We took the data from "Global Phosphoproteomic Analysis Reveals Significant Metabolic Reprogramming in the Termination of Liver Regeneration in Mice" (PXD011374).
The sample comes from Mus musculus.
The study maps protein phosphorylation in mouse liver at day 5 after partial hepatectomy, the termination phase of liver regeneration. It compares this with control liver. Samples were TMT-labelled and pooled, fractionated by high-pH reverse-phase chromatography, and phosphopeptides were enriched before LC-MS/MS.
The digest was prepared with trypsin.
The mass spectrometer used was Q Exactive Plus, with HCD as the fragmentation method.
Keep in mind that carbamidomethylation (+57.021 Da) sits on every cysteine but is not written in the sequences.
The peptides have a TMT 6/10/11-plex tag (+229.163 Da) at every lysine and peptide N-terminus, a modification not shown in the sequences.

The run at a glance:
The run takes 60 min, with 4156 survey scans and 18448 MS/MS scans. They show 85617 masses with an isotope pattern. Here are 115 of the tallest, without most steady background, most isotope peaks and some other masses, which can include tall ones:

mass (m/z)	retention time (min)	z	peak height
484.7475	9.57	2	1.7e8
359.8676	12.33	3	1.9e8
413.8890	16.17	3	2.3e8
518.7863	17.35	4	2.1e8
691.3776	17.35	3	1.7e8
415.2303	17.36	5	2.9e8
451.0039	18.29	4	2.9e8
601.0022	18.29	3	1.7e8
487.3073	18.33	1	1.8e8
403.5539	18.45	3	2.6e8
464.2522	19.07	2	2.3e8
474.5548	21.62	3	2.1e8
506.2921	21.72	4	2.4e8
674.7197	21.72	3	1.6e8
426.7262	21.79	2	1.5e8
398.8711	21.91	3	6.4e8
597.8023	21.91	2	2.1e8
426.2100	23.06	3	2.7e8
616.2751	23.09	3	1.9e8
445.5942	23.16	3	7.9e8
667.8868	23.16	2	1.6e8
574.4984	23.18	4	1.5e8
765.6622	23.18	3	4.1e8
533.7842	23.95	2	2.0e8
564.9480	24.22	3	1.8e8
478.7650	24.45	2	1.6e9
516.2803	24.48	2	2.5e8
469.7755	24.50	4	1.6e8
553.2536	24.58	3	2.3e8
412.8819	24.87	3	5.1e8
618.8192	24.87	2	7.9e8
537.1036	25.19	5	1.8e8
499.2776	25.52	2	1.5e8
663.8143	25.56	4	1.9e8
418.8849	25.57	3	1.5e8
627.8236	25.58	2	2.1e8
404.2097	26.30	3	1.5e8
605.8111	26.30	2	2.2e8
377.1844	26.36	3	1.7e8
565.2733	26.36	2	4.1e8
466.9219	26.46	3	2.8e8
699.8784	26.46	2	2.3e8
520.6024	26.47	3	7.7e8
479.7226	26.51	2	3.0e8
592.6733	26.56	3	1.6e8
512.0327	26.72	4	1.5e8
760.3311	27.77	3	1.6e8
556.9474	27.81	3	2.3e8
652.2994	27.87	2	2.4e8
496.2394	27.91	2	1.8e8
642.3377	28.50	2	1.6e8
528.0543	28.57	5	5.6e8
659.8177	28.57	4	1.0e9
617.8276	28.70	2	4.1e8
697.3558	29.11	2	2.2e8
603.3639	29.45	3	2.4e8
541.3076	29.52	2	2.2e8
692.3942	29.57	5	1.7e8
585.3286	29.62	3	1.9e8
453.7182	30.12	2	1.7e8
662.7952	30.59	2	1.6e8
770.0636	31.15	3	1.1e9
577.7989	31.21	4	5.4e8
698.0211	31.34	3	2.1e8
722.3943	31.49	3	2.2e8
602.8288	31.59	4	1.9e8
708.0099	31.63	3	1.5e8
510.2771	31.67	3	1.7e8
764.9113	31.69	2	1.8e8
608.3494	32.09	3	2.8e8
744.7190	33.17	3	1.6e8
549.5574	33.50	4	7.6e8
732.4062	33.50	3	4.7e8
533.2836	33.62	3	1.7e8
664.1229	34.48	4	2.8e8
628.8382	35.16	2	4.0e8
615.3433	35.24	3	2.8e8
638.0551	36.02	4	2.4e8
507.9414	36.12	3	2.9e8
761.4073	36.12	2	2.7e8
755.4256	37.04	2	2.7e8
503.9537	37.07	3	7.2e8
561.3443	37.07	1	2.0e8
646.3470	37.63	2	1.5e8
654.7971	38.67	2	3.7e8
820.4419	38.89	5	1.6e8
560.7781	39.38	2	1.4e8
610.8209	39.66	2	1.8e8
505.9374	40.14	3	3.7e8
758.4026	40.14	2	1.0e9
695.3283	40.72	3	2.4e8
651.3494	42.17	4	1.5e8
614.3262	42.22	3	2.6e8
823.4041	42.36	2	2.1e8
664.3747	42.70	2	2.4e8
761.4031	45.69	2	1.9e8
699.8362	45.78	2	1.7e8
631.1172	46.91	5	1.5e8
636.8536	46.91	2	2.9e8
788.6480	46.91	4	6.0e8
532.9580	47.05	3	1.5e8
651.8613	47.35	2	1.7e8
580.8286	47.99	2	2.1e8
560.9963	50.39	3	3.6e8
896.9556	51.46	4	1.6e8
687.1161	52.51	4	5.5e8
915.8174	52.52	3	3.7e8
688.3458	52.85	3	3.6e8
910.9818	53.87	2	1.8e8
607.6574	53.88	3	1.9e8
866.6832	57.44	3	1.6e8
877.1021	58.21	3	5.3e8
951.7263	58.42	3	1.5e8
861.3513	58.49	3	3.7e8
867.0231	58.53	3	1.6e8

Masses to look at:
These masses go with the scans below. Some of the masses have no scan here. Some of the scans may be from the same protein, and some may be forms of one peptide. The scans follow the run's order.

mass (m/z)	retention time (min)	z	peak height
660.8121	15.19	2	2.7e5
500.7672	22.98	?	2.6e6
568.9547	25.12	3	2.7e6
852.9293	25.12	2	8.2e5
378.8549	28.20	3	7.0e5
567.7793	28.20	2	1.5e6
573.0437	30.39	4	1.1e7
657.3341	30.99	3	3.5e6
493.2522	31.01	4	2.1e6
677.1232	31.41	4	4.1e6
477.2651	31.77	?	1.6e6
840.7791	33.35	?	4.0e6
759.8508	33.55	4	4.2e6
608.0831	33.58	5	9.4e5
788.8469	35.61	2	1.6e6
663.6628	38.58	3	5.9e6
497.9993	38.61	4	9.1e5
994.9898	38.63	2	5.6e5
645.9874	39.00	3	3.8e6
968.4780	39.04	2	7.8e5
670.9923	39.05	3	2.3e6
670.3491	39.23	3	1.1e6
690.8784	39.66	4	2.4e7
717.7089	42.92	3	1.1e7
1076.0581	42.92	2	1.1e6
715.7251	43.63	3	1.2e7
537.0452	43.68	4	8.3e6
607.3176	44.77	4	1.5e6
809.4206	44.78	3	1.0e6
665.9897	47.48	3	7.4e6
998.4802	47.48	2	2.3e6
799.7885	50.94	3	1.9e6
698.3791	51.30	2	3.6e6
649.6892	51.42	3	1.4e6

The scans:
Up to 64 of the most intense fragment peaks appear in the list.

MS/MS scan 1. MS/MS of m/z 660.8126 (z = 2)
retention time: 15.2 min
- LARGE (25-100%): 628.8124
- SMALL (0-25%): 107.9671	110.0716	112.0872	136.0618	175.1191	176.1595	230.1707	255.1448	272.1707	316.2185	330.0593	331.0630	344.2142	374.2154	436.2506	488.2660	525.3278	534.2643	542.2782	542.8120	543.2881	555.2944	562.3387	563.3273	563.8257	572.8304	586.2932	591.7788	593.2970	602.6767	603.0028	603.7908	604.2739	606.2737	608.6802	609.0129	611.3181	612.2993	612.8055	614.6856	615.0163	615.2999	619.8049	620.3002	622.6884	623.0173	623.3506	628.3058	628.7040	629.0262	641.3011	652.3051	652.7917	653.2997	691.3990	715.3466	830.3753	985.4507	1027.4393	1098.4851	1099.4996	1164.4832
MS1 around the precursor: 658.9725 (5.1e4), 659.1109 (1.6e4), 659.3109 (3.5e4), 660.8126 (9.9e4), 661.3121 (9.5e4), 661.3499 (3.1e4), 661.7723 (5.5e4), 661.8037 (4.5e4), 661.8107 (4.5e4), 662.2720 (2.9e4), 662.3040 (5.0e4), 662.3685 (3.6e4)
Likeliest peptide: NM[+15.9949]DQGGGGSPR
How sure: high
Next best: none
What each peak is: imm. R-NH3 = 112.0872 | y(1) = 175.1191 | whole tag = 230.1707 | y(2)-NH3 = 255.1448 | y(2) = 272.1707 | a(1) = 316.2185 | b(1) = 344.2142 | b(3)-CH4SO = 542.2782 | b(3) = 606.2737 | p-CH4SO^2 = 628.8124 | p-NH3^2 = 652.3051 | y(8) = 715.3466 | y(9) = 830.3753 | b(9)-CH4SO = 985.4507

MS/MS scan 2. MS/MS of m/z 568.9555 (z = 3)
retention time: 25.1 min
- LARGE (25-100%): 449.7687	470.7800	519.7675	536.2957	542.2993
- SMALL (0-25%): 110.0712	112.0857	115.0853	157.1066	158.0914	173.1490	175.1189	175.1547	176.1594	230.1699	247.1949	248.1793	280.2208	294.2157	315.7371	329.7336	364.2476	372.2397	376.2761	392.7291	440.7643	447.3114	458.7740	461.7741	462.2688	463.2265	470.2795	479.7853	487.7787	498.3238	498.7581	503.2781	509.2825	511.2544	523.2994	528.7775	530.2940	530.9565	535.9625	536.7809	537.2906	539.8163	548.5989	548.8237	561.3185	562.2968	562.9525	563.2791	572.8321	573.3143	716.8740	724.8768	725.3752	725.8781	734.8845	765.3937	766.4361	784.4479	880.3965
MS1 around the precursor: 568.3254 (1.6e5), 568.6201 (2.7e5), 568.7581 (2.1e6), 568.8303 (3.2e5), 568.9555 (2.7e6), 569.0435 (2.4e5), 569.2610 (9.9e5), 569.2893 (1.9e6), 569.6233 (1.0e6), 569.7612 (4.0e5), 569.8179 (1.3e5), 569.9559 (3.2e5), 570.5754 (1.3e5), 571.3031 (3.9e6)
Likeliest peptide: KAS[+79.9663]CSAVGSGSR
How sure: high
Next best: none
What each peak is: imm. R-NH3 = 112.0857 | y(1)-H2O = 157.1066 | y(1)-NH3 = 158.0914 | y(1) = 175.1189 | whole tag = 230.1699 | b(1)^2 = 294.2157 | b(2)^2 = 329.7336 | b(3)-H3PO4^2 = 364.2476 | y(5) = 463.2265 | b(5)-H3PO4^2 = 487.7787 | b(6)-H3PO4^2 = 523.2994 | p-H3PO4^3 = 536.2957 | y(6) = 562.2968 | p-H2O^3 = 562.9525 | p-NH3^3 = 563.2791 | b(7)-H3PO4^2 = 572.8321 | b(11)-H3PO4^2 = 716.8740 | y(9) = 880.3965

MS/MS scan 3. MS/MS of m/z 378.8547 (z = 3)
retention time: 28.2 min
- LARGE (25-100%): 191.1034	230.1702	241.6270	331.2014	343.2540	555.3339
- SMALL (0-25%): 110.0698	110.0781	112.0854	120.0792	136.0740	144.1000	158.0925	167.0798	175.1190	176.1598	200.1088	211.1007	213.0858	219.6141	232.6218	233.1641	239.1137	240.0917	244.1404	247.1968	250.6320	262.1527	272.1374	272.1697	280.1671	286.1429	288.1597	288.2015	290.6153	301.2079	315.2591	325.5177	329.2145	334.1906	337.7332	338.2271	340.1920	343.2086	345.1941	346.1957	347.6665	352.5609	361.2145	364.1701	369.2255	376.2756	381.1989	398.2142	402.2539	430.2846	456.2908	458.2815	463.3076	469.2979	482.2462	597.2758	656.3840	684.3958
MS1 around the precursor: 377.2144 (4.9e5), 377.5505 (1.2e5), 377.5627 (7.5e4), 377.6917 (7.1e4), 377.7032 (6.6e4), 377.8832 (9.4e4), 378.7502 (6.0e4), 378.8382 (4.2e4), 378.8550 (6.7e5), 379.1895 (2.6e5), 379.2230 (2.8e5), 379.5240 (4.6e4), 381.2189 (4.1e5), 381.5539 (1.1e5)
Likeliest peptide: IPDTHS[+79.9663]R
How sure: high
Next best: none
What each peak is: imm. H = 110.0698 | imm. R-NH3 = 112.0854 | y(1)-NH3 = 158.0925 | y(1) = 175.1190 | y(3)-H3PO4^2 = 191.1034 | PD internal = 213.0858 | whole tag = 230.1702 | TH internal = 239.1137 | y(3)^2 = 240.0917 | y(4)-H3PO4^2 = 241.6270 | y(2)-H3PO4 = 244.1404 | y(4)^2 = 290.6153 | a(1) = 315.2591 | b(1) = 343.2540 | p-H3PO4^3 = 346.1957 | y(6)-H3PO4^2 = 347.6665 | y(3)-H3PO4 = 381.1989 | y(4)-H3PO4 = 482.2462 | b(3) = 555.3339 | y(5)-H3PO4 = 597.2758 | b(4) = 656.3840

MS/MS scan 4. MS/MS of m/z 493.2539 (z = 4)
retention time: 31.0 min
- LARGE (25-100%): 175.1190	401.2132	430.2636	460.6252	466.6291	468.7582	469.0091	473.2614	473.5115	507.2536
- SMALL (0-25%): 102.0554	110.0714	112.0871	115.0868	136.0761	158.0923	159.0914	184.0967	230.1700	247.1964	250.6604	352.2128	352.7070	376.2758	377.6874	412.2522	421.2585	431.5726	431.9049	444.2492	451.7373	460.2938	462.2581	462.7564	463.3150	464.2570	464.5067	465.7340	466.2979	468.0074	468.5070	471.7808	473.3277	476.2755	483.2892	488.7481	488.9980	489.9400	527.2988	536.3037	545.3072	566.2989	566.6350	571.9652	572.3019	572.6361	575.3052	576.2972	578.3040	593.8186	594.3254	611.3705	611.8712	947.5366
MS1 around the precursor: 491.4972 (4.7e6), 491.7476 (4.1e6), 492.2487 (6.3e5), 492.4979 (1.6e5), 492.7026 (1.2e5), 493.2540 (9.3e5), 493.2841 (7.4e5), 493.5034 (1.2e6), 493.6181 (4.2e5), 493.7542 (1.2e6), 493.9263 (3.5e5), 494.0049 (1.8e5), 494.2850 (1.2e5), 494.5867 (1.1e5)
Likeliest peptide: NRWDET[+79.9663]PKTER
How sure: very high
Next best: none
What each peak is: imm. E = 102.0554 | imm. R-NH3 = 112.0871 | y(1)-NH3 = 158.0923 | imm. W = 159.0914 | y(1) = 175.1190 | whole tag = 230.1700 | b(2)^2 = 250.6604 | b(4)^2 = 401.2132 | y(5)-H2O^2 = 421.2585 | y(5)^2 = 430.2636 | b(5)^2 = 465.7340 | p-H3PO4^4 = 468.7582 | p-H3PO4^4 isotope = 469.0091 | y(6)-H3PO4^2 = 471.7808 | b(2)-NH3 = 483.2892 | p-H2O^4 = 488.7481 | p-NH3^4 = 488.9980 | b(6)-H3PO4^2 = 507.2536 | y(7)-H3PO4^2 = 536.3037 | y(8)-H3PO4^2 = 593.8186 | y(8)-H3PO4^2 isotope = 594.3254

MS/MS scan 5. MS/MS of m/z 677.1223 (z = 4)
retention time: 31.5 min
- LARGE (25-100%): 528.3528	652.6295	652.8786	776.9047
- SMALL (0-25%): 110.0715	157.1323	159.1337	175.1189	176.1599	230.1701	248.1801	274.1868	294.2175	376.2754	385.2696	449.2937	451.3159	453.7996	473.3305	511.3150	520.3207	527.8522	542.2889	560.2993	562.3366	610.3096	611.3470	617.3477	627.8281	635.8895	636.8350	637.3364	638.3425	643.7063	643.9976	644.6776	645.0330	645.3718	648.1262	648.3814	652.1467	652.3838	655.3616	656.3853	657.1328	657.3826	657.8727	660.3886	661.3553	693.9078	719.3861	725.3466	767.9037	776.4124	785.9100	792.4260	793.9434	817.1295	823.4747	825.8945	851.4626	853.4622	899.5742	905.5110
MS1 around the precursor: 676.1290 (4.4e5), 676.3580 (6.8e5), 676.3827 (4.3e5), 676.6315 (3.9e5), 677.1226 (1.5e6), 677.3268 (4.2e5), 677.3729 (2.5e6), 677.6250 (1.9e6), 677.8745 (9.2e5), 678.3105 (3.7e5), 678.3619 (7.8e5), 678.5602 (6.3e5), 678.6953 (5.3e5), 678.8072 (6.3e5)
Likeliest peptide: KLS[+79.9663]HDAESEDPGPAKK
How sure: very high
Next best: none
What each peak is: imm. H = 110.0715 | whole tag = 230.1701 | b(1)^2 = 294.2175 | y(1) = 376.2754 | b(3)-H3PO4^2 = 385.2696 | y(4)^2 = 451.3159 | b(4)-H3PO4^2 = 453.7996 | b(5)-H3PO4^2 = 511.3150 | y(6)^2 = 528.3528 | b(5)^2 = 560.2993 | b(7)-H3PO4^2 = 611.3470 | p-H3PO4^4 = 652.6295 | p-H3PO4^4 isotope = 652.8786 | y(9)^2 = 693.9078 | b(9)-H3PO4^2 = 719.3861 | b(10)-H3PO4^2 = 776.9047 | y(11)^2 = 793.9434 | b(10)^2 = 825.8945 | y(12)^2 = 851.4626

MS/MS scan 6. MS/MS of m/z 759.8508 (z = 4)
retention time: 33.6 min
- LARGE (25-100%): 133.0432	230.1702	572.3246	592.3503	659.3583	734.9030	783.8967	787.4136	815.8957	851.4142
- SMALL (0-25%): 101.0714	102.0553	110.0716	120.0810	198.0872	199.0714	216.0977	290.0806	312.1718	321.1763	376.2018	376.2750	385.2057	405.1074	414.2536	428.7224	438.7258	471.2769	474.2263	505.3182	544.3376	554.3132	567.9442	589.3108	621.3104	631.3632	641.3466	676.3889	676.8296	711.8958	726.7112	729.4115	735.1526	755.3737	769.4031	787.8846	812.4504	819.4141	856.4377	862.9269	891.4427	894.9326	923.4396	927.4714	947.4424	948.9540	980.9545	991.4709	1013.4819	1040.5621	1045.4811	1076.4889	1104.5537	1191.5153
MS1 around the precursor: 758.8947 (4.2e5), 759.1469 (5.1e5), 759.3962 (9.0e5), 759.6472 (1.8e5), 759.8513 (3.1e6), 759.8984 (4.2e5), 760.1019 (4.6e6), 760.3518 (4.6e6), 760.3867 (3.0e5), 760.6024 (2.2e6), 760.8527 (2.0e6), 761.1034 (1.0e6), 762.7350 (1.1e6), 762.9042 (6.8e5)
Likeliest peptide: PSGTSQCEDGSAGGFQHLDM[+15.9949]HSEK
How sure: very high
Next best: none
What each peak is: imm. Q = 101.0714 | imm. E = 102.0553 | imm. H = 110.0716 | imm. F = 120.0810 | imm. C(cam) = 133.0432 | SQ-H2O internal = 198.0872 | SQ internal = 216.0977 | whole tag = 230.1702 | CE internal = 290.0806 | y(1) = 376.2750 | CED internal = 405.1074 | b(2) = 414.2536 | y(5)^2 = 438.7258 | b(3) = 471.2769 | y(2) = 505.3182 | b(4)-H2O = 554.3132 | y(13)^3 = 567.9442 | b(4) = 572.3246 | y(8)-CH4SO^2 = 589.3108 | y(3) = 592.3503 | y(8)^2 = 621.3104 | a(5) = 631.3632 | b(5)-H2O = 641.3466 | b(5) = 659.3583 | y(9)-NH3^2 = 676.8296 | y(4) = 729.4115 | b(6)-H2O = 769.4031 | y(12)-CH4SO^2 = 783.8967 | b(6) = 787.4136 | y(5)-CH4SO = 812.4504 | y(12)^2 = 815.8957 | y(13)-CH4SO^2 = 819.4141 | y(13)^2 = 851.4142 | y(14)-CH4SO^2 = 862.9269 | y(15)-CH4SO^2 = 891.4427 | y(14)^2 = 894.9326 | y(15)^2 = 923.4396 | y(6)-CH4SO = 927.4714 | b(7) = 947.4424 | y(16)-CH4SO^2 = 948.9540 | y(16)^2 = 980.9545 | y(6) = 991.4709 | y(17)-CH4SO^2 = 1013.4819 | y(7)-CH4SO = 1040.5621 | y(17)^2 = 1045.4811 | b(8) = 1076.4889 | y(7) = 1104.5537 | b(9) = 1191.5153

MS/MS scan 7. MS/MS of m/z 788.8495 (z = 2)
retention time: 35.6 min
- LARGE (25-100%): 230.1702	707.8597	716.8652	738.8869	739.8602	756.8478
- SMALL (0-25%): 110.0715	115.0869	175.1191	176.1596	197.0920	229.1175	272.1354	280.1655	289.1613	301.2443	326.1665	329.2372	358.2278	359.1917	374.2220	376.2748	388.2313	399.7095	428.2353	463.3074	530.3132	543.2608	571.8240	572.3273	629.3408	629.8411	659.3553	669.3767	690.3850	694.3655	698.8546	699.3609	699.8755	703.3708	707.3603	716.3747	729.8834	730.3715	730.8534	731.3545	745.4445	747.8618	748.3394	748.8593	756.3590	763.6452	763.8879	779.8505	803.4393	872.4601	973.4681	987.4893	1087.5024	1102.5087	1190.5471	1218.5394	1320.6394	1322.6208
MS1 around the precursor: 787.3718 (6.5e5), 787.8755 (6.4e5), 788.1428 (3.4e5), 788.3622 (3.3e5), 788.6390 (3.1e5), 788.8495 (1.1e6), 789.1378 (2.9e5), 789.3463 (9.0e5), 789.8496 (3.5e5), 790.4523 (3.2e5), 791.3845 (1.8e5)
Likeliest peptide: M[+15.9949]DDS[+79.9663]TNSLVGGR
How sure: high
Next best: none
What each peak is: y(1) = 175.1191 | whole tag = 230.1702 | y(3)-NH3 = 272.1354 | y(3) = 289.1613 | y(4) = 388.2313 | b(2)-CH4SO = 428.2353 | b(3)-CH4SO = 543.2608 | p-H3PO4^2 = 739.8602 | p-CH4SO^2 = 756.8478 | p-H2O^2 = 779.8505 | y(8) = 803.4393 | y(9)-H3PO4 = 872.4601 | y(10)-H3PO4 = 987.4893 | y(11)-H3PO4 = 1102.5087 | b(9)-H3PO4 = 1190.5471

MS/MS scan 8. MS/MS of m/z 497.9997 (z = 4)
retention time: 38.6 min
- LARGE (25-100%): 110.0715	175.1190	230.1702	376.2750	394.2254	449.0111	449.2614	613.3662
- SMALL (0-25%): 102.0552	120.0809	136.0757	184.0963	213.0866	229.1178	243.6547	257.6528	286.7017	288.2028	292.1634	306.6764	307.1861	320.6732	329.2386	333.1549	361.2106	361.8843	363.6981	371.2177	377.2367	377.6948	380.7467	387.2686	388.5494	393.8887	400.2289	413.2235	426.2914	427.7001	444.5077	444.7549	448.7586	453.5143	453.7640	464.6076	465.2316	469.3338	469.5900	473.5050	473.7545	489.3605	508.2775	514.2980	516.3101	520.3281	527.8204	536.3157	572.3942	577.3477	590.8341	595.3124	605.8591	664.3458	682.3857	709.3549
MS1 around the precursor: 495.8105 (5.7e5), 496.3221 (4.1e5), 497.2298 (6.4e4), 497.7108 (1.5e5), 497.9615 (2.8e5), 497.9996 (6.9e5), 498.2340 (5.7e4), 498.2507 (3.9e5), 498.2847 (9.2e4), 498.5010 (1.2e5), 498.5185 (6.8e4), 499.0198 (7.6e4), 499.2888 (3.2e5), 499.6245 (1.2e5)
Likeliest peptide: FHS[+79.9663]GNKS[+79.9663]PEVLR
How sure: very high
Next best: none
What each peak is: imm. E = 102.0552 | imm. H = 110.0715 | imm. F = 120.0809 | y(1) = 175.1190 | whole tag = 230.1702 | b(2)^2 = 257.6528 | y(2) = 288.2028 | b(3)-H3PO4^2 = 292.1634 | y(5)^2 = 307.1861 | b(4)-H3PO4^2 = 320.6732 | b(1) = 377.2367 | b(5)-H3PO4^2 = 377.6948 | y(3) = 387.2686 | p-H3PO4^4 = 473.5050 | p-H3PO4^4 isotope = 473.7545 | b(2) = 514.2980 | y(4) = 516.3101 | y(7)-H3PO4^2 = 520.3281 | y(8)-H3PO4^2 = 577.3477 | y(9)-H3PO4^2 = 605.8591 | y(5) = 613.3662 | y(6)-H3PO4 = 682.3857

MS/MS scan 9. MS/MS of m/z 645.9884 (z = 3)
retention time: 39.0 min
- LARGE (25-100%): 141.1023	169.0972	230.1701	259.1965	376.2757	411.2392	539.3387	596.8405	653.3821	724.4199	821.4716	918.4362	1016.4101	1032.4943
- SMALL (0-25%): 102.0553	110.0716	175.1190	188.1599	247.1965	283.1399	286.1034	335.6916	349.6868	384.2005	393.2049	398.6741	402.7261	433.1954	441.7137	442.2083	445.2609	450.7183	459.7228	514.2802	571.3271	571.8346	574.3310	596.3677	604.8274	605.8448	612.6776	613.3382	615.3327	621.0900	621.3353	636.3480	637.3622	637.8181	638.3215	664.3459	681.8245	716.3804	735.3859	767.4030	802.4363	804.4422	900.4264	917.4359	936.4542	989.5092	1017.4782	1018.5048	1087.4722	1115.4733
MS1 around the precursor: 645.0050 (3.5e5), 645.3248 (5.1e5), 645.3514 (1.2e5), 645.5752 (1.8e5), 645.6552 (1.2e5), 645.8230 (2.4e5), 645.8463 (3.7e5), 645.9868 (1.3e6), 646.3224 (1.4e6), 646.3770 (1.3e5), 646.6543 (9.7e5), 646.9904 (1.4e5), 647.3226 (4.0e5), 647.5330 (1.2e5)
Likeliest peptide: SQS[+79.9663]TTSDVPANYK
How sure: moderate
Next best: SQST[+79.9663]TSDVPANYK, very low; SQSTTS[+79.9663]DVPANYK, very low; SQSTT[+79.9663]SDVPANYK, very low
Too few site-determining ions to place the modification firmly.
What each peak is, taking the likeliest candidate: PA-CO internal = 141.1023 | PA internal = 169.0972 | whole tag = 230.1701 | PAN internal = 283.1399 | y(1) = 376.2757 | y(5)-NH3^2 = 402.7261 | y(5)^2 = 411.2392 | b(2) = 445.2609 | b(3)-H3PO4 = 514.2802 | y(2) = 539.3387 | b(4)-H3PO4 = 615.3327 | y(3) = 653.3821 | b(5)-H3PO4 = 716.3804 | y(4) = 724.4199 | y(5)-NH3 = 804.4422 | y(5) = 821.4716 | b(7)-H3PO4 = 918.4362 | b(7) = 1016.4101 | b(8) = 1115.4733

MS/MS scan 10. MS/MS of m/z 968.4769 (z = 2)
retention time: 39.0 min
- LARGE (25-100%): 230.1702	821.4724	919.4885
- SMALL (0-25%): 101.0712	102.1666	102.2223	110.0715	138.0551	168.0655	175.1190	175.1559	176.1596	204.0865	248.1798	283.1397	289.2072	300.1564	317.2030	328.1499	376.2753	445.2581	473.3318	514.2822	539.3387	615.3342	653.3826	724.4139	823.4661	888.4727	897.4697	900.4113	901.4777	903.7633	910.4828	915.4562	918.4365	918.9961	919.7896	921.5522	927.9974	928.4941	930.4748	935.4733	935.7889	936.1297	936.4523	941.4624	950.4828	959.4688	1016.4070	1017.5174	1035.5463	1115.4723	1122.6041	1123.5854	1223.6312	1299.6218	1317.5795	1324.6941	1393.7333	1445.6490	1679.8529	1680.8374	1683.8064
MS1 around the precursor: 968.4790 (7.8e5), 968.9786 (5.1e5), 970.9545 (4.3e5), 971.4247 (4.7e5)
Likeliest peptide: SQS[+79.9663]TTSDVPANYK
How sure: very high
Next best: none
What each peak is: imm. Q = 101.0712 | whole tag = 230.1702 | PAN internal = 283.1397 | a(1) = 289.2072 | b(1) = 317.2030 | y(1) = 376.2753 | b(2) = 445.2581 | b(3)-H3PO4 = 514.2822 | y(2) = 539.3387 | b(4)-H3PO4 = 615.3342 | y(3) = 653.3826 | y(4) = 724.4139 | y(5) = 821.4724 | b(7)-H3PO4 = 918.4365 | p-H3PO4^2 = 919.4885 | p-H2O^2 = 959.4688 | b(7) = 1016.4070 | b(8)-H3PO4 = 1017.5174 | b(8) = 1115.4723 | y(8) = 1122.6041 | y(9) = 1223.6312 | b(11)-H3PO4 = 1299.6218 | y(10) = 1324.6941 | y(11)-H3PO4 = 1393.7333

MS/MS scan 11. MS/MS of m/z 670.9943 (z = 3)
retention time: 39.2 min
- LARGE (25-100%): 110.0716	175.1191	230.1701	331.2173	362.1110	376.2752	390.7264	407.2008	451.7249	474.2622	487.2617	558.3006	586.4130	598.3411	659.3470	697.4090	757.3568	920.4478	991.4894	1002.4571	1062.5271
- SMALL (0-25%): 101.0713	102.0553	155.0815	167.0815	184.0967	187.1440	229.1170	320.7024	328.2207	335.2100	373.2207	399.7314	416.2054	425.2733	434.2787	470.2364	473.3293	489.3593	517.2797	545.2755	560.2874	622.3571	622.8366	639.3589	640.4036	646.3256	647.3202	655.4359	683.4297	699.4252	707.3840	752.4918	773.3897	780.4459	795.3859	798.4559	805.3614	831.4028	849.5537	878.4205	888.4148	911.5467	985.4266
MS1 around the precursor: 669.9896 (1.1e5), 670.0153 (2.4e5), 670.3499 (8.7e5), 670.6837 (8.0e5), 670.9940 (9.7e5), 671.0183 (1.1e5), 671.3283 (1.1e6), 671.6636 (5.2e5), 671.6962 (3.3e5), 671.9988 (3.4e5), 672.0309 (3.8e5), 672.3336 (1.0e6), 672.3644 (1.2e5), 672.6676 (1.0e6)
Likeliest peptide: TPS[+79.9663]TVTLNN[+0.9840]NTAPTNR
How sure: high
Next best: none
What each peak is: y(1) = 175.1191 | whole tag = 230.1701 | b(1) = 331.2173 | y(4)-NH3 = 470.2364 | y(4) = 487.2617 | y(5) = 558.3006 | b(4)-H3PO4 = 598.3411 | y(6) = 659.3470 | b(5)-H3PO4 = 697.4090 | y(7) = 773.3897 | b(5) = 795.3859 | b(6)-H3PO4 = 798.4559 | b(6)-H2O = 878.4205 | y(8) = 888.4148 | b(7)-H3PO4 = 911.5467 | y(9)-NH3 = 985.4266 | y(9) = 1002.4571

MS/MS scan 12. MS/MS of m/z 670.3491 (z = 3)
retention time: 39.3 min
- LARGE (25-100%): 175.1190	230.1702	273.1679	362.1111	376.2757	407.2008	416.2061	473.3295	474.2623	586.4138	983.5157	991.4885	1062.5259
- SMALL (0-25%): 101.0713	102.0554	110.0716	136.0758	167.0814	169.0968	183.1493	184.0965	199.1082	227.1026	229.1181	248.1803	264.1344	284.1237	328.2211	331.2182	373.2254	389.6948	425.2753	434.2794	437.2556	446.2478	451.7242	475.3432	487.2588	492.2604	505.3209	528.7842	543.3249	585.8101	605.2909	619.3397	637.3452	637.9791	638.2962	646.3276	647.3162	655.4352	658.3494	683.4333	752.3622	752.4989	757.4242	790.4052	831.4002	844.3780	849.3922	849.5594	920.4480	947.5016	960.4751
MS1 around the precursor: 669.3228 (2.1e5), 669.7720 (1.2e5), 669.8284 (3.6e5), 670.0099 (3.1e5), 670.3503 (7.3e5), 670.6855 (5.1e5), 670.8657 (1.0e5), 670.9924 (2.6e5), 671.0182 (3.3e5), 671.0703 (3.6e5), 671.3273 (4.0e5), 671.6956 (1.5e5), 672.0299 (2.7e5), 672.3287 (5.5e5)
Likeliest peptide: DTNSTTAAAPPS[+79.9663]PLK
How sure: very high
Next best: none
What each peak is: whole tag = 230.1702 | y(4)-H3PO4^2 = 328.2211 | PPS[+79.9663] internal = 362.1111 | y(1) = 376.2757 | y(6)-H3PO4^2 = 425.2753 | b(2) = 446.2478 | y(6)^2 = 474.2623 | y(3) = 586.4138 | b(4) = 647.3162 | y(4)-H3PO4 = 655.4352 | y(5)-H3PO4 = 752.4989 | b(6)-H2O = 831.4002 | b(7) = 920.4480 | y(6) = 947.5016 | b(8) = 991.4885 | b(9) = 1062.5259

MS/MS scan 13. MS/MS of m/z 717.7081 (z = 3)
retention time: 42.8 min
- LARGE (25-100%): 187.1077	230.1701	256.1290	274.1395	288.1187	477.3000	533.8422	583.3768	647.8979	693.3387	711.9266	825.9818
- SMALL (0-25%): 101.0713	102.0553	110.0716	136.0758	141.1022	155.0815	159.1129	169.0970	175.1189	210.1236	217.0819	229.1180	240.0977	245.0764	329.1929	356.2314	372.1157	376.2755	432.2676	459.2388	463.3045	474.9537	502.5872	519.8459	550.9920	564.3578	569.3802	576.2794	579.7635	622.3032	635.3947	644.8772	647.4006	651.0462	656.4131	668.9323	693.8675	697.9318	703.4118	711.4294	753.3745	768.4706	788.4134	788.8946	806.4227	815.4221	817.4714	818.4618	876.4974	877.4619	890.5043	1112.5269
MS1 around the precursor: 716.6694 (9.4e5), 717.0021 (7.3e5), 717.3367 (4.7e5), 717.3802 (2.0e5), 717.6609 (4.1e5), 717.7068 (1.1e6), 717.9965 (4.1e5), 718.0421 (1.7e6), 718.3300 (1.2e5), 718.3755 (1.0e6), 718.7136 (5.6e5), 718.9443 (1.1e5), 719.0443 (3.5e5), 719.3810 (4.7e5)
Likeliest peptide: KHTQLVEQLDESS[+79.9663]V
How sure: moderate
Next best: KHTQLVEQLDES[+79.9663]SV, very low
Too few site-determining ions to place the modification firmly.
What each peak is, taking the likeliest candidate: imm. Q = 101.0713 | imm. E = 102.0553 | imm. H = 110.0716 | y(2)-H3PO4 = 187.1077 | ES internal = 217.0819 | VE internal = 229.1180 | whole tag = 230.1701 | DE internal = 245.0764 | y(3)-H3PO4 = 274.1395 | y(3) = 372.1157 | b(4)^2 = 477.3000 | b(5)^2 = 533.8422 | b(6)^2 = 583.3768 | b(7)^2 = 647.8979 | b(8)-NH3^2 = 703.4118 | b(8)^2 = 711.9266 | b(9)^2 = 768.4706 | b(10)-NH3^2 = 817.4714 | b(10)^2 = 825.9818 | b(11)^2 = 890.5043

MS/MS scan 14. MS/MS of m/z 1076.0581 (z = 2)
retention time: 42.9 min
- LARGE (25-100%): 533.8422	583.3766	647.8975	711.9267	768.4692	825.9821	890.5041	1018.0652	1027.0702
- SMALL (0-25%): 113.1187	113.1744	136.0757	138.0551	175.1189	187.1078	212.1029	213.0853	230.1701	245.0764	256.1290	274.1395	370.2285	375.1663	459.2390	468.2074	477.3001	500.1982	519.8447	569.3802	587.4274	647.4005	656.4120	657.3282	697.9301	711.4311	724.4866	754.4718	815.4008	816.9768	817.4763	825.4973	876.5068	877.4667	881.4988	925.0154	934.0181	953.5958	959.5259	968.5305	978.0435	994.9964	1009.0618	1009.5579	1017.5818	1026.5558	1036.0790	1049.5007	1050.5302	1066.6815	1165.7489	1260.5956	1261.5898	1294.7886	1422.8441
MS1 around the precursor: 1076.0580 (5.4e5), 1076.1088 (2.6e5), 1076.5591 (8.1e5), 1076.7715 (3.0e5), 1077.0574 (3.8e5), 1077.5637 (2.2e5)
Likeliest peptide: KHTQLVEQLDESS[+79.9663]V
How sure: moderate
Next best: KHTQLVEQLDES[+79.9663]SV, very low
Too few site-determining ions to place the modification firmly.
What each peak is, taking the likeliest candidate: y(2)-H3PO4 = 187.1078 | whole tag = 230.1701 | DE internal = 245.0764 | y(3)-H3PO4 = 274.1395 | b(1) = 587.4274 | b(7)^2 = 647.8975 | b(8)^2 = 711.9267 | b(2) = 724.4866 | b(9)^2 = 768.4692 | b(10)-H2O^2 = 816.9768 | b(10)-NH3^2 = 817.4763 | b(10)^2 = 825.9821 | b(11)-H2O^2 = 881.4988 | b(11)^2 = 890.5041 | b(12)-H2O^2 = 925.0154 | b(12)^2 = 934.0181 | b(4) = 953.5958 | b(13)-H3PO4^2 = 968.5305 | p-H3PO4^2 = 1027.0702 | b(5) = 1066.6815 | b(6) = 1165.7489 | b(7) = 1294.7886 | b(8) = 1422.8441

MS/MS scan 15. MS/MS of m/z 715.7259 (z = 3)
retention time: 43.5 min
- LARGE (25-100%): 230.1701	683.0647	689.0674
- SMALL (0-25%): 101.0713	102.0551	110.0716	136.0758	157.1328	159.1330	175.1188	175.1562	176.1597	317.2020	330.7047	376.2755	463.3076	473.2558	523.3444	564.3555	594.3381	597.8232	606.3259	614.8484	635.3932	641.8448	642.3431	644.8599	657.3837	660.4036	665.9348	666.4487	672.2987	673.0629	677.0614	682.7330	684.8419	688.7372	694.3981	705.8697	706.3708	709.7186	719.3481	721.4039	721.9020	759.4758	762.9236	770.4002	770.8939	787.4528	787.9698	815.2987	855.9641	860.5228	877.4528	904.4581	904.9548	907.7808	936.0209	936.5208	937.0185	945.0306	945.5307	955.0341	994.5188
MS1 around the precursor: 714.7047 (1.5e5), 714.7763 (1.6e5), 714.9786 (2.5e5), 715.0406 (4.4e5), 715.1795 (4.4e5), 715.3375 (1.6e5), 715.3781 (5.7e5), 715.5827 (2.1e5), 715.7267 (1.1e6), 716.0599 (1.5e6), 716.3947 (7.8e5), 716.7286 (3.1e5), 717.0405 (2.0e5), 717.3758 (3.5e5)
Likeliest peptide: SSS[+79.9663]EDKITVHFK
How sure: low
Next best: SS[+79.9663]SEDKITVHFK, low
Too few site-determining ions to place the modification firmly.
What each peak is, taking the likeliest candidate: imm. E = 102.0551 | imm. H = 110.0716 | whole tag = 230.1701 | b(1) = 317.2020 | y(3)^2 = 330.7047 | y(1) = 376.2755 | b(3)-H3PO4 = 473.2558 | y(2) = 523.3444 | b(7)-H3PO4^2 = 594.3381 | b(8)-H3PO4^2 = 644.8599 | y(3) = 660.4036 | y(7)^2 = 665.9348 | p-H3PO4^3 = 683.0647 | b(8)-H2O^2 = 684.8419 | b(9)-H3PO4^2 = 694.3981 | p-H2O^3 = 709.7186 | y(4) = 759.4758 | b(10)-H3PO4^2 = 762.9236 | y(9)^2 = 787.9698 | b(5) = 815.2987 | y(5) = 860.5228

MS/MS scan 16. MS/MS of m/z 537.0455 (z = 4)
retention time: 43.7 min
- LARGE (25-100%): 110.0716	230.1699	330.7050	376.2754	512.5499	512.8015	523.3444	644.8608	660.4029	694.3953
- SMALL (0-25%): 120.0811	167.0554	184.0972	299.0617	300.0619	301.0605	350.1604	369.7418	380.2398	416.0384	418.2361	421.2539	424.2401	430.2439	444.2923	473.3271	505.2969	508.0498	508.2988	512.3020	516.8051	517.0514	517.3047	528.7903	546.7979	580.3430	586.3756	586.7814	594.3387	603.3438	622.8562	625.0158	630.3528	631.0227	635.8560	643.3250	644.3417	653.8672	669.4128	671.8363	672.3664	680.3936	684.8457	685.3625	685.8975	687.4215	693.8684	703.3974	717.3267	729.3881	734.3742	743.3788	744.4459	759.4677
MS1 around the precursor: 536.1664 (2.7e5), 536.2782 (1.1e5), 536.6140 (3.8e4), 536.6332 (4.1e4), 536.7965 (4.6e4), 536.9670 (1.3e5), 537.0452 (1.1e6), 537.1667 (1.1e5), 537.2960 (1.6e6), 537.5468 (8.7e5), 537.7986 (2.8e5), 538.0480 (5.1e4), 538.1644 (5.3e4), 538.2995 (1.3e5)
Likeliest peptide: S[+79.9663]SSEDKITVHFK
How sure: low
Next best: SS[+79.9663]SEDKITVHFK, very low; SSS[+79.9663]EDKITVHFK, very low
Too few site-determining ions to place the modification firmly.
What each peak is, taking the likeliest candidate: imm. H = 110.0716 | imm. F = 120.0811 | whole tag = 230.1699 | y(3)^2 = 330.7050 | y(1) = 376.2754 | y(4)^2 = 380.2398 | y(7)^3 = 444.2923 | p-H3PO4^4 = 512.5499 | p-H3PO4^4 isotope = 512.8015 | y(2) = 523.3444 | DKI internal = 586.3756 | b(6)^2 = 586.7814 | b(7)-H3PO4^2 = 594.3387 | b(7)^2 = 643.3250 | b(8)-H3PO4^2 = 644.8608 | y(3) = 660.4029 | b(8)-H2O^2 = 684.8457 | DKIT internal = 687.4215 | b(9)-H3PO4^2 = 694.3953 | b(5)-H3PO4 = 717.3267 | b(9)-H2O^2 = 734.3742 | b(9)^2 = 743.3788 | y(4) = 759.4677

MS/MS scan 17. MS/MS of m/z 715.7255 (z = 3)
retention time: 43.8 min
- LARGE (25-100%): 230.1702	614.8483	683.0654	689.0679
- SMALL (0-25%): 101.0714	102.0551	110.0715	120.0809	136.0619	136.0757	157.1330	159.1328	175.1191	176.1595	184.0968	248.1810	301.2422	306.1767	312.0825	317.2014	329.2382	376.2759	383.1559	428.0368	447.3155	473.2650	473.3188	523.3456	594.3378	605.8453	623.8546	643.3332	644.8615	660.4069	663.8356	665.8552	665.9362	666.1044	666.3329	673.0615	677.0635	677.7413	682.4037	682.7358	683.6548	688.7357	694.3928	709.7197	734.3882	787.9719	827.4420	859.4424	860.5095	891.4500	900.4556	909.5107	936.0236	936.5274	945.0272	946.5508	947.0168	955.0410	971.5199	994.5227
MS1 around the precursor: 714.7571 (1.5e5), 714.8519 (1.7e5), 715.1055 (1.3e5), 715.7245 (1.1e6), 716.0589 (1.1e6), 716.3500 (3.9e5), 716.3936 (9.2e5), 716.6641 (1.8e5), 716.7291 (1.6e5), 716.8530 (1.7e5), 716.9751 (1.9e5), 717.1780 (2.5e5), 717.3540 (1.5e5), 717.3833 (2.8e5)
Likeliest peptide: SS[+79.9663]SEDKITVHFK
How sure: low
Next best: SSS[+79.9663]EDKITVHFK, low; S[+79.9663]SSEDKITVHFK, very low
Too few site-determining ions to place the modification firmly.
What each peak is, taking the likeliest candidate: imm. E = 102.0551 | imm. H = 110.0715 | imm. F = 120.0809 | whole tag = 230.1702 | b(1) = 317.2014 | y(1) = 376.2759 | b(3)-H3PO4 = 473.2650 | y(2) = 523.3456 | b(7)-H3PO4^2 = 594.3378 | b(7)^2 = 643.3332 | b(8)-H3PO4^2 = 644.8615 | y(3) = 660.4069 | y(7)^2 = 665.9362 | p-H3PO4^3 = 683.0654 | b(9)-H3PO4^2 = 694.3928 | p-H2O^3 = 709.7197 | b(9)-H2O^2 = 734.3882 | y(9)^2 = 787.9719 | y(5) = 860.5095

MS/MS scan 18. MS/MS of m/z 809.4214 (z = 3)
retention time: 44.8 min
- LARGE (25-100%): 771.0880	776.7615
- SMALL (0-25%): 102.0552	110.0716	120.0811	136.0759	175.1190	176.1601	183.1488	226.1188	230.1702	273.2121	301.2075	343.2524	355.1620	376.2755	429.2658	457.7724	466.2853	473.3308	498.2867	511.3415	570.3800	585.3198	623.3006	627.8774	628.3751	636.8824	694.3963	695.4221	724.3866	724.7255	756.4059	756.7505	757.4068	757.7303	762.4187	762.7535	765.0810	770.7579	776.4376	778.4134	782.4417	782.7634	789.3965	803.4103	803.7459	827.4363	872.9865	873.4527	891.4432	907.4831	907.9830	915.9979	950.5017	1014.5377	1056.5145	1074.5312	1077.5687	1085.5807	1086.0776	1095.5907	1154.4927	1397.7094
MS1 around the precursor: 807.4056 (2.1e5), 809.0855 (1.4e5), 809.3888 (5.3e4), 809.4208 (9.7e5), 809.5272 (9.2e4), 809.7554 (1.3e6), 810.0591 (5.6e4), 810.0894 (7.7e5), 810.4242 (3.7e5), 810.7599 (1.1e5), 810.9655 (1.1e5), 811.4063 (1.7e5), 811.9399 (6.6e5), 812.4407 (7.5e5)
Likeliest peptide: AQS[+79.9663]SGAVEDILDRENKR
How sure: very high
Next best: none
What each peak is: imm. E = 102.0552 | y(1) = 175.1190 | whole tag = 230.1702 | a(1) = 273.2121 | b(1) = 301.2075 | b(2) = 429.2658 | y(5)-NH3^2 = 457.7724 | y(5)^2 = 466.2853 | b(3)-H3PO4 = 498.2867 | b(4)-H3PO4 = 585.3198 | y(8)-H2O^2 = 627.8774 | y(8)-NH3^2 = 628.3751 | y(8)^2 = 636.8824 | y(9)^2 = 694.3963 | p-H3PO4^3 = 776.7615 | p-H2O^3 = 803.4103 | p-NH3^3 = 803.7459 | y(14)-NH3^2 = 907.4831 | y(14)-NH3^2 isotope = 907.9830 | y(14)^2 = 915.9979 | y(15)-H3PO4^2 = 950.5017 | y(16)-H3PO4^2 = 1014.5377 | b(9)-H3PO4 = 1056.5145 | b(9) = 1154.4927 | b(12)-H3PO4 = 1397.7094

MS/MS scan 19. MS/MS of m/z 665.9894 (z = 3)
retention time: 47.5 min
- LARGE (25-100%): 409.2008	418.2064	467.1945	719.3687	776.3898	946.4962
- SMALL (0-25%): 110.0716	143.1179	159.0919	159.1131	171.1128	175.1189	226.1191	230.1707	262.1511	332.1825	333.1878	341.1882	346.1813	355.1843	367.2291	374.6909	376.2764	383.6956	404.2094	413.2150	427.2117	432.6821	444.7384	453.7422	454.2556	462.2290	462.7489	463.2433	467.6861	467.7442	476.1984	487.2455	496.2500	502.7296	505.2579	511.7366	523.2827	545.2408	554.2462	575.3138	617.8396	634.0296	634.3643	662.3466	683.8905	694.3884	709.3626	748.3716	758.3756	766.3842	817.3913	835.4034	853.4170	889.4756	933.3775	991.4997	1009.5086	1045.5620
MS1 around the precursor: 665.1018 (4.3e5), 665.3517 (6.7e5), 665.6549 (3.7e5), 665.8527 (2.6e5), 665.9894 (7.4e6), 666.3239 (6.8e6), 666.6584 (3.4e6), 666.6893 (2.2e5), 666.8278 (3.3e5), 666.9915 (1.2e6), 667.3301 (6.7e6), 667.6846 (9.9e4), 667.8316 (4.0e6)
Likeliest peptide: HSS[+79.9663]WGSVGLGGSLEASR
How sure: high
Next best: HS[+79.9663]SWGSVGLGGSLEASR, very low
Too few site-determining ions to place the modification firmly.
What each peak is, taking the likeliest candidate: imm. H = 110.0716 | GL-CO internal = 143.1179 | imm. W = 159.0919 | GL internal = 171.1128 | y(1) = 175.1189 | whole tag = 230.1707 | y(2) = 262.1511 | y(3) = 333.1878 | b(4)-H3PO4^2 = 355.1843 | b(1) = 367.2291 | b(5)-H3PO4^2 = 383.6956 | b(6)-H3PO4^2 = 427.2117 | b(5)^2 = 432.6821 | y(4) = 462.2290 | b(6)-H2O^2 = 467.1945 | b(6)^2 = 476.1984 | b(8)-H3PO4^2 = 505.2579 | y(11)^2 = 523.2827 | b(8)-H2O^2 = 545.2408 | b(8)^2 = 554.2462 | y(5) = 575.3138 | y(6) = 662.3466 | b(4)-H3PO4 = 709.3626 | y(7) = 719.3687 | y(8)-H2O = 758.3756 | b(5)-H3PO4 = 766.3842 | y(8) = 776.3898 | b(6)-H3PO4 = 853.4170 | y(9) = 889.4756 | b(6)-H2O = 933.3775 | y(10) = 946.4962 | b(8)-H3PO4 = 1009.5086 | y(11) = 1045.5620

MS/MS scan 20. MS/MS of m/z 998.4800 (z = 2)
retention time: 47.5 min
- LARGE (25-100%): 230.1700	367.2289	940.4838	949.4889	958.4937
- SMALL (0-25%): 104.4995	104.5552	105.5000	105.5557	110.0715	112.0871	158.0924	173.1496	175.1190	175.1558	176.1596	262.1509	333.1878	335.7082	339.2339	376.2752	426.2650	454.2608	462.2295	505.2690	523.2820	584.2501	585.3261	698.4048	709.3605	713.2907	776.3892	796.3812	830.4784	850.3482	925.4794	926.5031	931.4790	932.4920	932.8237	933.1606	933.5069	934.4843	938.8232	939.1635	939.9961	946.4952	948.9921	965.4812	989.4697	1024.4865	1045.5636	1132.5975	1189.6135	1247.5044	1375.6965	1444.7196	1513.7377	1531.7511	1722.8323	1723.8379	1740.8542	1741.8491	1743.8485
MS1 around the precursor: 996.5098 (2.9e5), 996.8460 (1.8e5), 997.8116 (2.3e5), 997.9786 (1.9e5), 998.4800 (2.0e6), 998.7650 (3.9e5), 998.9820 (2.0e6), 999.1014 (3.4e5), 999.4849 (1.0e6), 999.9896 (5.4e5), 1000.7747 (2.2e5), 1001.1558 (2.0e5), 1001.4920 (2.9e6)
Same neutral mass as scan 19, in a different charge state and at about the same time. The peaks in common include scan 19's y(1), y(2), y(3), y(4), y(8), y(10), y(11) and y(11)^2.
Likeliest peptide: HSS[+79.9663]WGSVGLGGSLEASR
How sure: very high
Next best: none
What each peak is: imm. H = 110.0715 | imm. R-NH3 = 112.0871 | y(1)-NH3 = 158.0924 | y(1) = 175.1190 | whole tag = 230.1700 | y(2) = 262.1509 | y(3) = 333.1878 | a(1) = 339.2339 | b(1) = 367.2289 | a(2) = 426.2650 | b(2) = 454.2608 | y(4) = 462.2295 | y(11)^2 = 523.2820 | b(4)-H3PO4 = 709.3605 | y(8) = 776.3892 | y(10) = 946.4952 | p-H3PO4^2 = 949.4889 | p-H2O^2 = 989.4697 | y(11) = 1045.5636 | y(12) = 1132.5975 | y(13) = 1189.6135 | y(14) = 1375.6965 | y(15)-H3PO4 = 1444.7196 | y(16)-H3PO4 = 1531.7511

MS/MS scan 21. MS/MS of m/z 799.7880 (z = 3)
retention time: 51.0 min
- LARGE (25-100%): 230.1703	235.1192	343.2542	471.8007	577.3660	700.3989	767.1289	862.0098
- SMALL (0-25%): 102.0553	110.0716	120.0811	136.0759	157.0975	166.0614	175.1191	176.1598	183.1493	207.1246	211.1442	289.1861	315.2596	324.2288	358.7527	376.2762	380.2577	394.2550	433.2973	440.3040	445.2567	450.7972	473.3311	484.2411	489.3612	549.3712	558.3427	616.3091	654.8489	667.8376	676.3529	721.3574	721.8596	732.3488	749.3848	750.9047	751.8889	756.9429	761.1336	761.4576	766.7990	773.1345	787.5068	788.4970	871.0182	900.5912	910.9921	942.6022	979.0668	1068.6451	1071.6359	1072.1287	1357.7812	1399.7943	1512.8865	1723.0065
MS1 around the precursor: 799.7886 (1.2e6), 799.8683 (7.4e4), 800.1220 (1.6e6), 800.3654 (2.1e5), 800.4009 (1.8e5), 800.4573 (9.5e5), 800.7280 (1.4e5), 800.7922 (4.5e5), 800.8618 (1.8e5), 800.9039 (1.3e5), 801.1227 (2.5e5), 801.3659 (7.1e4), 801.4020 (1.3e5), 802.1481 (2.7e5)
Likeliest peptide: LPHPILPFSGS[+79.9663]PEALKR
How sure: high
Next best: LPHPILPFS[+79.9663]GSPEALKR, very low
Too few site-determining ions to place the modification firmly.
What each peak is, taking the likeliest candidate: imm. E = 102.0553 | imm. H = 110.0716 | imm. F = 120.0811 | y(1) = 175.1191 | PI-CO internal = 183.1493 | PH-CO internal = 207.1246 | PI internal = 211.1442 | whole tag = 230.1703 | PH internal = 235.1192 | b(3)^2 = 289.1861 | a(1) = 315.2596 | PIL internal = 324.2288 | b(1) = 343.2542 | y(4)^2 = 358.7527 | b(5)^2 = 394.2550 | b(2) = 440.3040 | PHPI internal = 445.2567 | b(6)^2 = 450.7972 | y(6)^2 = 471.8007 | a(3) = 549.3712 | PHPIL internal = 558.3427 | b(3) = 577.3660 | y(11)-H3PO4^2 = 700.3989 | y(11)^2 = 749.3848 | y(12)-H3PO4^2 = 756.9429 | p-H3PO4^3 = 767.1289 | b(5) = 787.5068 | y(14)-H3PO4^2 = 862.0098 | b(6) = 900.5912 | y(14)^2 = 910.9921 | y(6) = 942.6022 | y(16)-H3PO4^2 = 979.0668 | y(8)-H3PO4 = 1068.6451 | b(11)-H3PO4 = 1357.7812 | y(11)-H3PO4 = 1399.7943 | y(12)-H3PO4 = 1512.8865 | y(14)-H3PO4 = 1723.0065

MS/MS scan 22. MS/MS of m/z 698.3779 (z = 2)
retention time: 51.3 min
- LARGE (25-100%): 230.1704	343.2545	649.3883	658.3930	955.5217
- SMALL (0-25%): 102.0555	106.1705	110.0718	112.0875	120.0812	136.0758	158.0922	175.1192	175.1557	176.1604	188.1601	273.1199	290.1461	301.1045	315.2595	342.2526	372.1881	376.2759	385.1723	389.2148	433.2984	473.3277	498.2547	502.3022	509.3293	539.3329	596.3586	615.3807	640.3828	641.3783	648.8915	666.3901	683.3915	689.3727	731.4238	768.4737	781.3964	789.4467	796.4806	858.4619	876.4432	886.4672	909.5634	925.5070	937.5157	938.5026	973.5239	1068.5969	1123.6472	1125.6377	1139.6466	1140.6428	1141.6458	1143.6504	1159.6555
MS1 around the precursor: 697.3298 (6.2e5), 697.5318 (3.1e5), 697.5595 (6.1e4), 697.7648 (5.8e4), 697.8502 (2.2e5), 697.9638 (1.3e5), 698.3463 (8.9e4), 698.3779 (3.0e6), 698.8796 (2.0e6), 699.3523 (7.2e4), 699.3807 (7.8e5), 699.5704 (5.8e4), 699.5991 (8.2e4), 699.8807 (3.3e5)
Likeliest peptide: LPS[+79.9663]SSLLVDR
How sure: very high
Next best: none
What each peak is: imm. R-NH3 = 112.0875 | y(1)-NH3 = 158.0922 | y(1) = 175.1192 | whole tag = 230.1704 | y(2)-NH3 = 273.1199 | y(2) = 290.1461 | a(1) = 315.2595 | b(1) = 343.2545 | y(3)-NH3 = 372.1881 | y(3) = 389.2148 | y(4) = 502.3022 | b(3)-H3PO4 = 509.3293 | b(4)-H3PO4 = 596.3586 | y(5) = 615.3807 | p-H3PO4^2 = 649.3883 | b(5)-H3PO4 = 683.3915 | p-H2O^2 = 689.3727 | y(7) = 789.4467 | b(6)-H3PO4 = 796.4806 | y(8)-H3PO4 = 858.4619 | b(6)-H2O = 876.4432 | b(7)-H3PO4 = 909.5634 | y(9)-H3PO4 = 955.5217 | b(9)-H3PO4 = 1123.6472

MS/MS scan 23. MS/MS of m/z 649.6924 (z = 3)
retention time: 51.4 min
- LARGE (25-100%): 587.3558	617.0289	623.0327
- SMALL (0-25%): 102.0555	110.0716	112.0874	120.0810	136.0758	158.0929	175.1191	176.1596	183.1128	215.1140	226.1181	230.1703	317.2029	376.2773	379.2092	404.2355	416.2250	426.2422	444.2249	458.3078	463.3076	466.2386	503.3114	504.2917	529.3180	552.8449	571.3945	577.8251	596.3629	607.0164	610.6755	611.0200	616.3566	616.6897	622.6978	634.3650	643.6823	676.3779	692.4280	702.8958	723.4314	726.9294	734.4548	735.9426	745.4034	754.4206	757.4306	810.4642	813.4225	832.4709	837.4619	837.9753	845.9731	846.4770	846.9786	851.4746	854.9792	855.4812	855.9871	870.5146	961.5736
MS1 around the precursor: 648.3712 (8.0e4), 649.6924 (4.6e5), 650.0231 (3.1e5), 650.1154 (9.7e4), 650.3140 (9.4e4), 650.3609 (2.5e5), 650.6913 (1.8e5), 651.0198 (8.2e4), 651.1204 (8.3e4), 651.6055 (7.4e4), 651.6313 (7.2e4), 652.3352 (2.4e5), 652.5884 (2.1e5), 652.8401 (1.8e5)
Likeliest peptide: SSPFKVS[+79.9663]PLSFGR
How sure: high
Next best: none
What each peak is: imm. R-NH3 = 112.0874 | imm. F = 120.0810 | y(1)-NH3 = 158.0929 | y(1) = 175.1191 | y(2)-NH3 = 215.1140 | whole tag = 230.1703 | b(1) = 317.2029 | y(3) = 379.2092 | b(2) = 404.2355 | y(4) = 466.2386 | b(5)^2 = 503.3114 | b(6)^2 = 552.8449 | b(7)-H3PO4^2 = 587.3558 | p-H3PO4^3 = 617.0289 | p-H2O^3 = 643.6823 | y(6) = 676.3779 | b(9)-H3PO4^2 = 692.4280 | y(11)-H3PO4^2 = 723.4314 | b(10)-H3PO4^2 = 735.9426 | y(7)-H3PO4 = 745.4034

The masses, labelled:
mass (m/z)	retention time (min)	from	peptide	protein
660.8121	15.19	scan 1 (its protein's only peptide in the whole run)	NM[+15.9949]DQGGGGSPR	Usp24 (rests on one peptide)
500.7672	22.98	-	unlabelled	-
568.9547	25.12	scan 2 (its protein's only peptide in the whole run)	KAS[+79.9663]CSAVGSGSR	Mark4 (rests on one peptide)
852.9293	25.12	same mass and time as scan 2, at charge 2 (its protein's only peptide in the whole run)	KAS[+79.9663]CSAVGSGSR	Mark4 (rests on one peptide)
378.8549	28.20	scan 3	IPDTHS[+79.9663]R	Stbd1
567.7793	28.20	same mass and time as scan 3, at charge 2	IPDTHS[+79.9663]R	Stbd1
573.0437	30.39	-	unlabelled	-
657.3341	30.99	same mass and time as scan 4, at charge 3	NRWDET[+79.9663]PKTER	Sf3b1
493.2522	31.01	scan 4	NRWDET[+79.9663]PKTER	Sf3b1
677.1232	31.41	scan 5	KLS[+79.9663]HDAESEDPGPAKK	Rreb1
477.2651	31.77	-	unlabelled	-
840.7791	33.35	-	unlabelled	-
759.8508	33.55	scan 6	PSGTSQCEDGSAGGFQHLDM[+15.9949]HSEK	Cbs
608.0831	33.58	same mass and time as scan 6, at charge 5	PSGTSQCEDGSAGGFQHLDM[+15.9949]HSEK	Cbs
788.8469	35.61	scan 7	M[+15.9949]DDS[+79.9663]TNSLVGGR	Stbd1
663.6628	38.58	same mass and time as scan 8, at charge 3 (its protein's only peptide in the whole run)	FHS[+79.9663]GNKS[+79.9663]PEVLR	Clcc1 (rests on one peptide)
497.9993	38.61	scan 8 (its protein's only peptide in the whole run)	FHS[+79.9663]GNKS[+79.9663]PEVLR	Clcc1 (rests on one peptide)
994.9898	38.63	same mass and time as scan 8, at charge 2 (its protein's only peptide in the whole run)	FHS[+79.9663]GNKS[+79.9663]PEVLR	Clcc1 (rests on one peptide)
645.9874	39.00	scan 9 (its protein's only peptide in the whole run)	SQS[+79.9663]TTSDVPANYK (site uncertain)	Tbc1d22b (rests on one peptide)
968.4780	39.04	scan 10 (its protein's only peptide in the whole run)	SQS[+79.9663]TTSDVPANYK	Tbc1d22b (rests on one peptide)
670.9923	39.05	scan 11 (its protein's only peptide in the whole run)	TPS[+79.9663]TVTLNN[+0.9840]NTAPTNR	Kidins220 (rests on one peptide)
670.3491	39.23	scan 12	DTNSTTAAAPPS[+79.9663]PLK	Rreb1
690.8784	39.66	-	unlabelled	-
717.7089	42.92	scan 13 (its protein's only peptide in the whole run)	KHTQLVEQLDESS[+79.9663]V (site uncertain)	Sema4g (rests on one peptide)
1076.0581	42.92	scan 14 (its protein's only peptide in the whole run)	KHTQLVEQLDESS[+79.9663]V (site uncertain)	Sema4g (rests on one peptide)
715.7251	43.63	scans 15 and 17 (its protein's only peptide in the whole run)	SSS[+79.9663]EDKITVHFK (site uncertain)	Fdx1 (rests on one peptide)
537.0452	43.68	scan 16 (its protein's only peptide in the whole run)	S[+79.9663]SSEDKITVHFK (site uncertain)	Fdx1 (rests on one peptide)
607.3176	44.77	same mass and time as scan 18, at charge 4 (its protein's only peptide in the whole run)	AQS[+79.9663]SGAVEDILDRENKR	Bet1l (rests on one peptide)
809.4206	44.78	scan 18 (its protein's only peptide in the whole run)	AQS[+79.9663]SGAVEDILDRENKR	Bet1l (rests on one peptide)
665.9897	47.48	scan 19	HSS[+79.9663]WGSVGLGGSLEASR (site uncertain)	Stbd1
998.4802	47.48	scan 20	HSS[+79.9663]WGSVGLGGSLEASR	Stbd1
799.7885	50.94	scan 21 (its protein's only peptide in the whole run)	LPHPILPFSGS[+79.9663]PEALKR (site uncertain)	Fgd6 (rests on one peptide)
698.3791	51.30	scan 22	LPS[+79.9663]SSLLVDR	Stbd1
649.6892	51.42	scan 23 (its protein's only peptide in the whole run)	SSPFKVS[+79.9663]PLSFGR	Cavin2 (rests on one peptide)

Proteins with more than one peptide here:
- Scans 3, 7, 19, 20 and 22: 4 peptides of Starch-binding domain-containing protein 1 (Stbd1, Q8C7E7). These scans cover residues 121-127, 165-174, 194-210 and 217-228 of its 338 residues.
- Scans 5 and 12: 2 peptides of Ras-responsive element-binding protein 1 (Rreb1, Q3UH06). These scans cover residues 150-164 and 173-188 of its 1700 residues.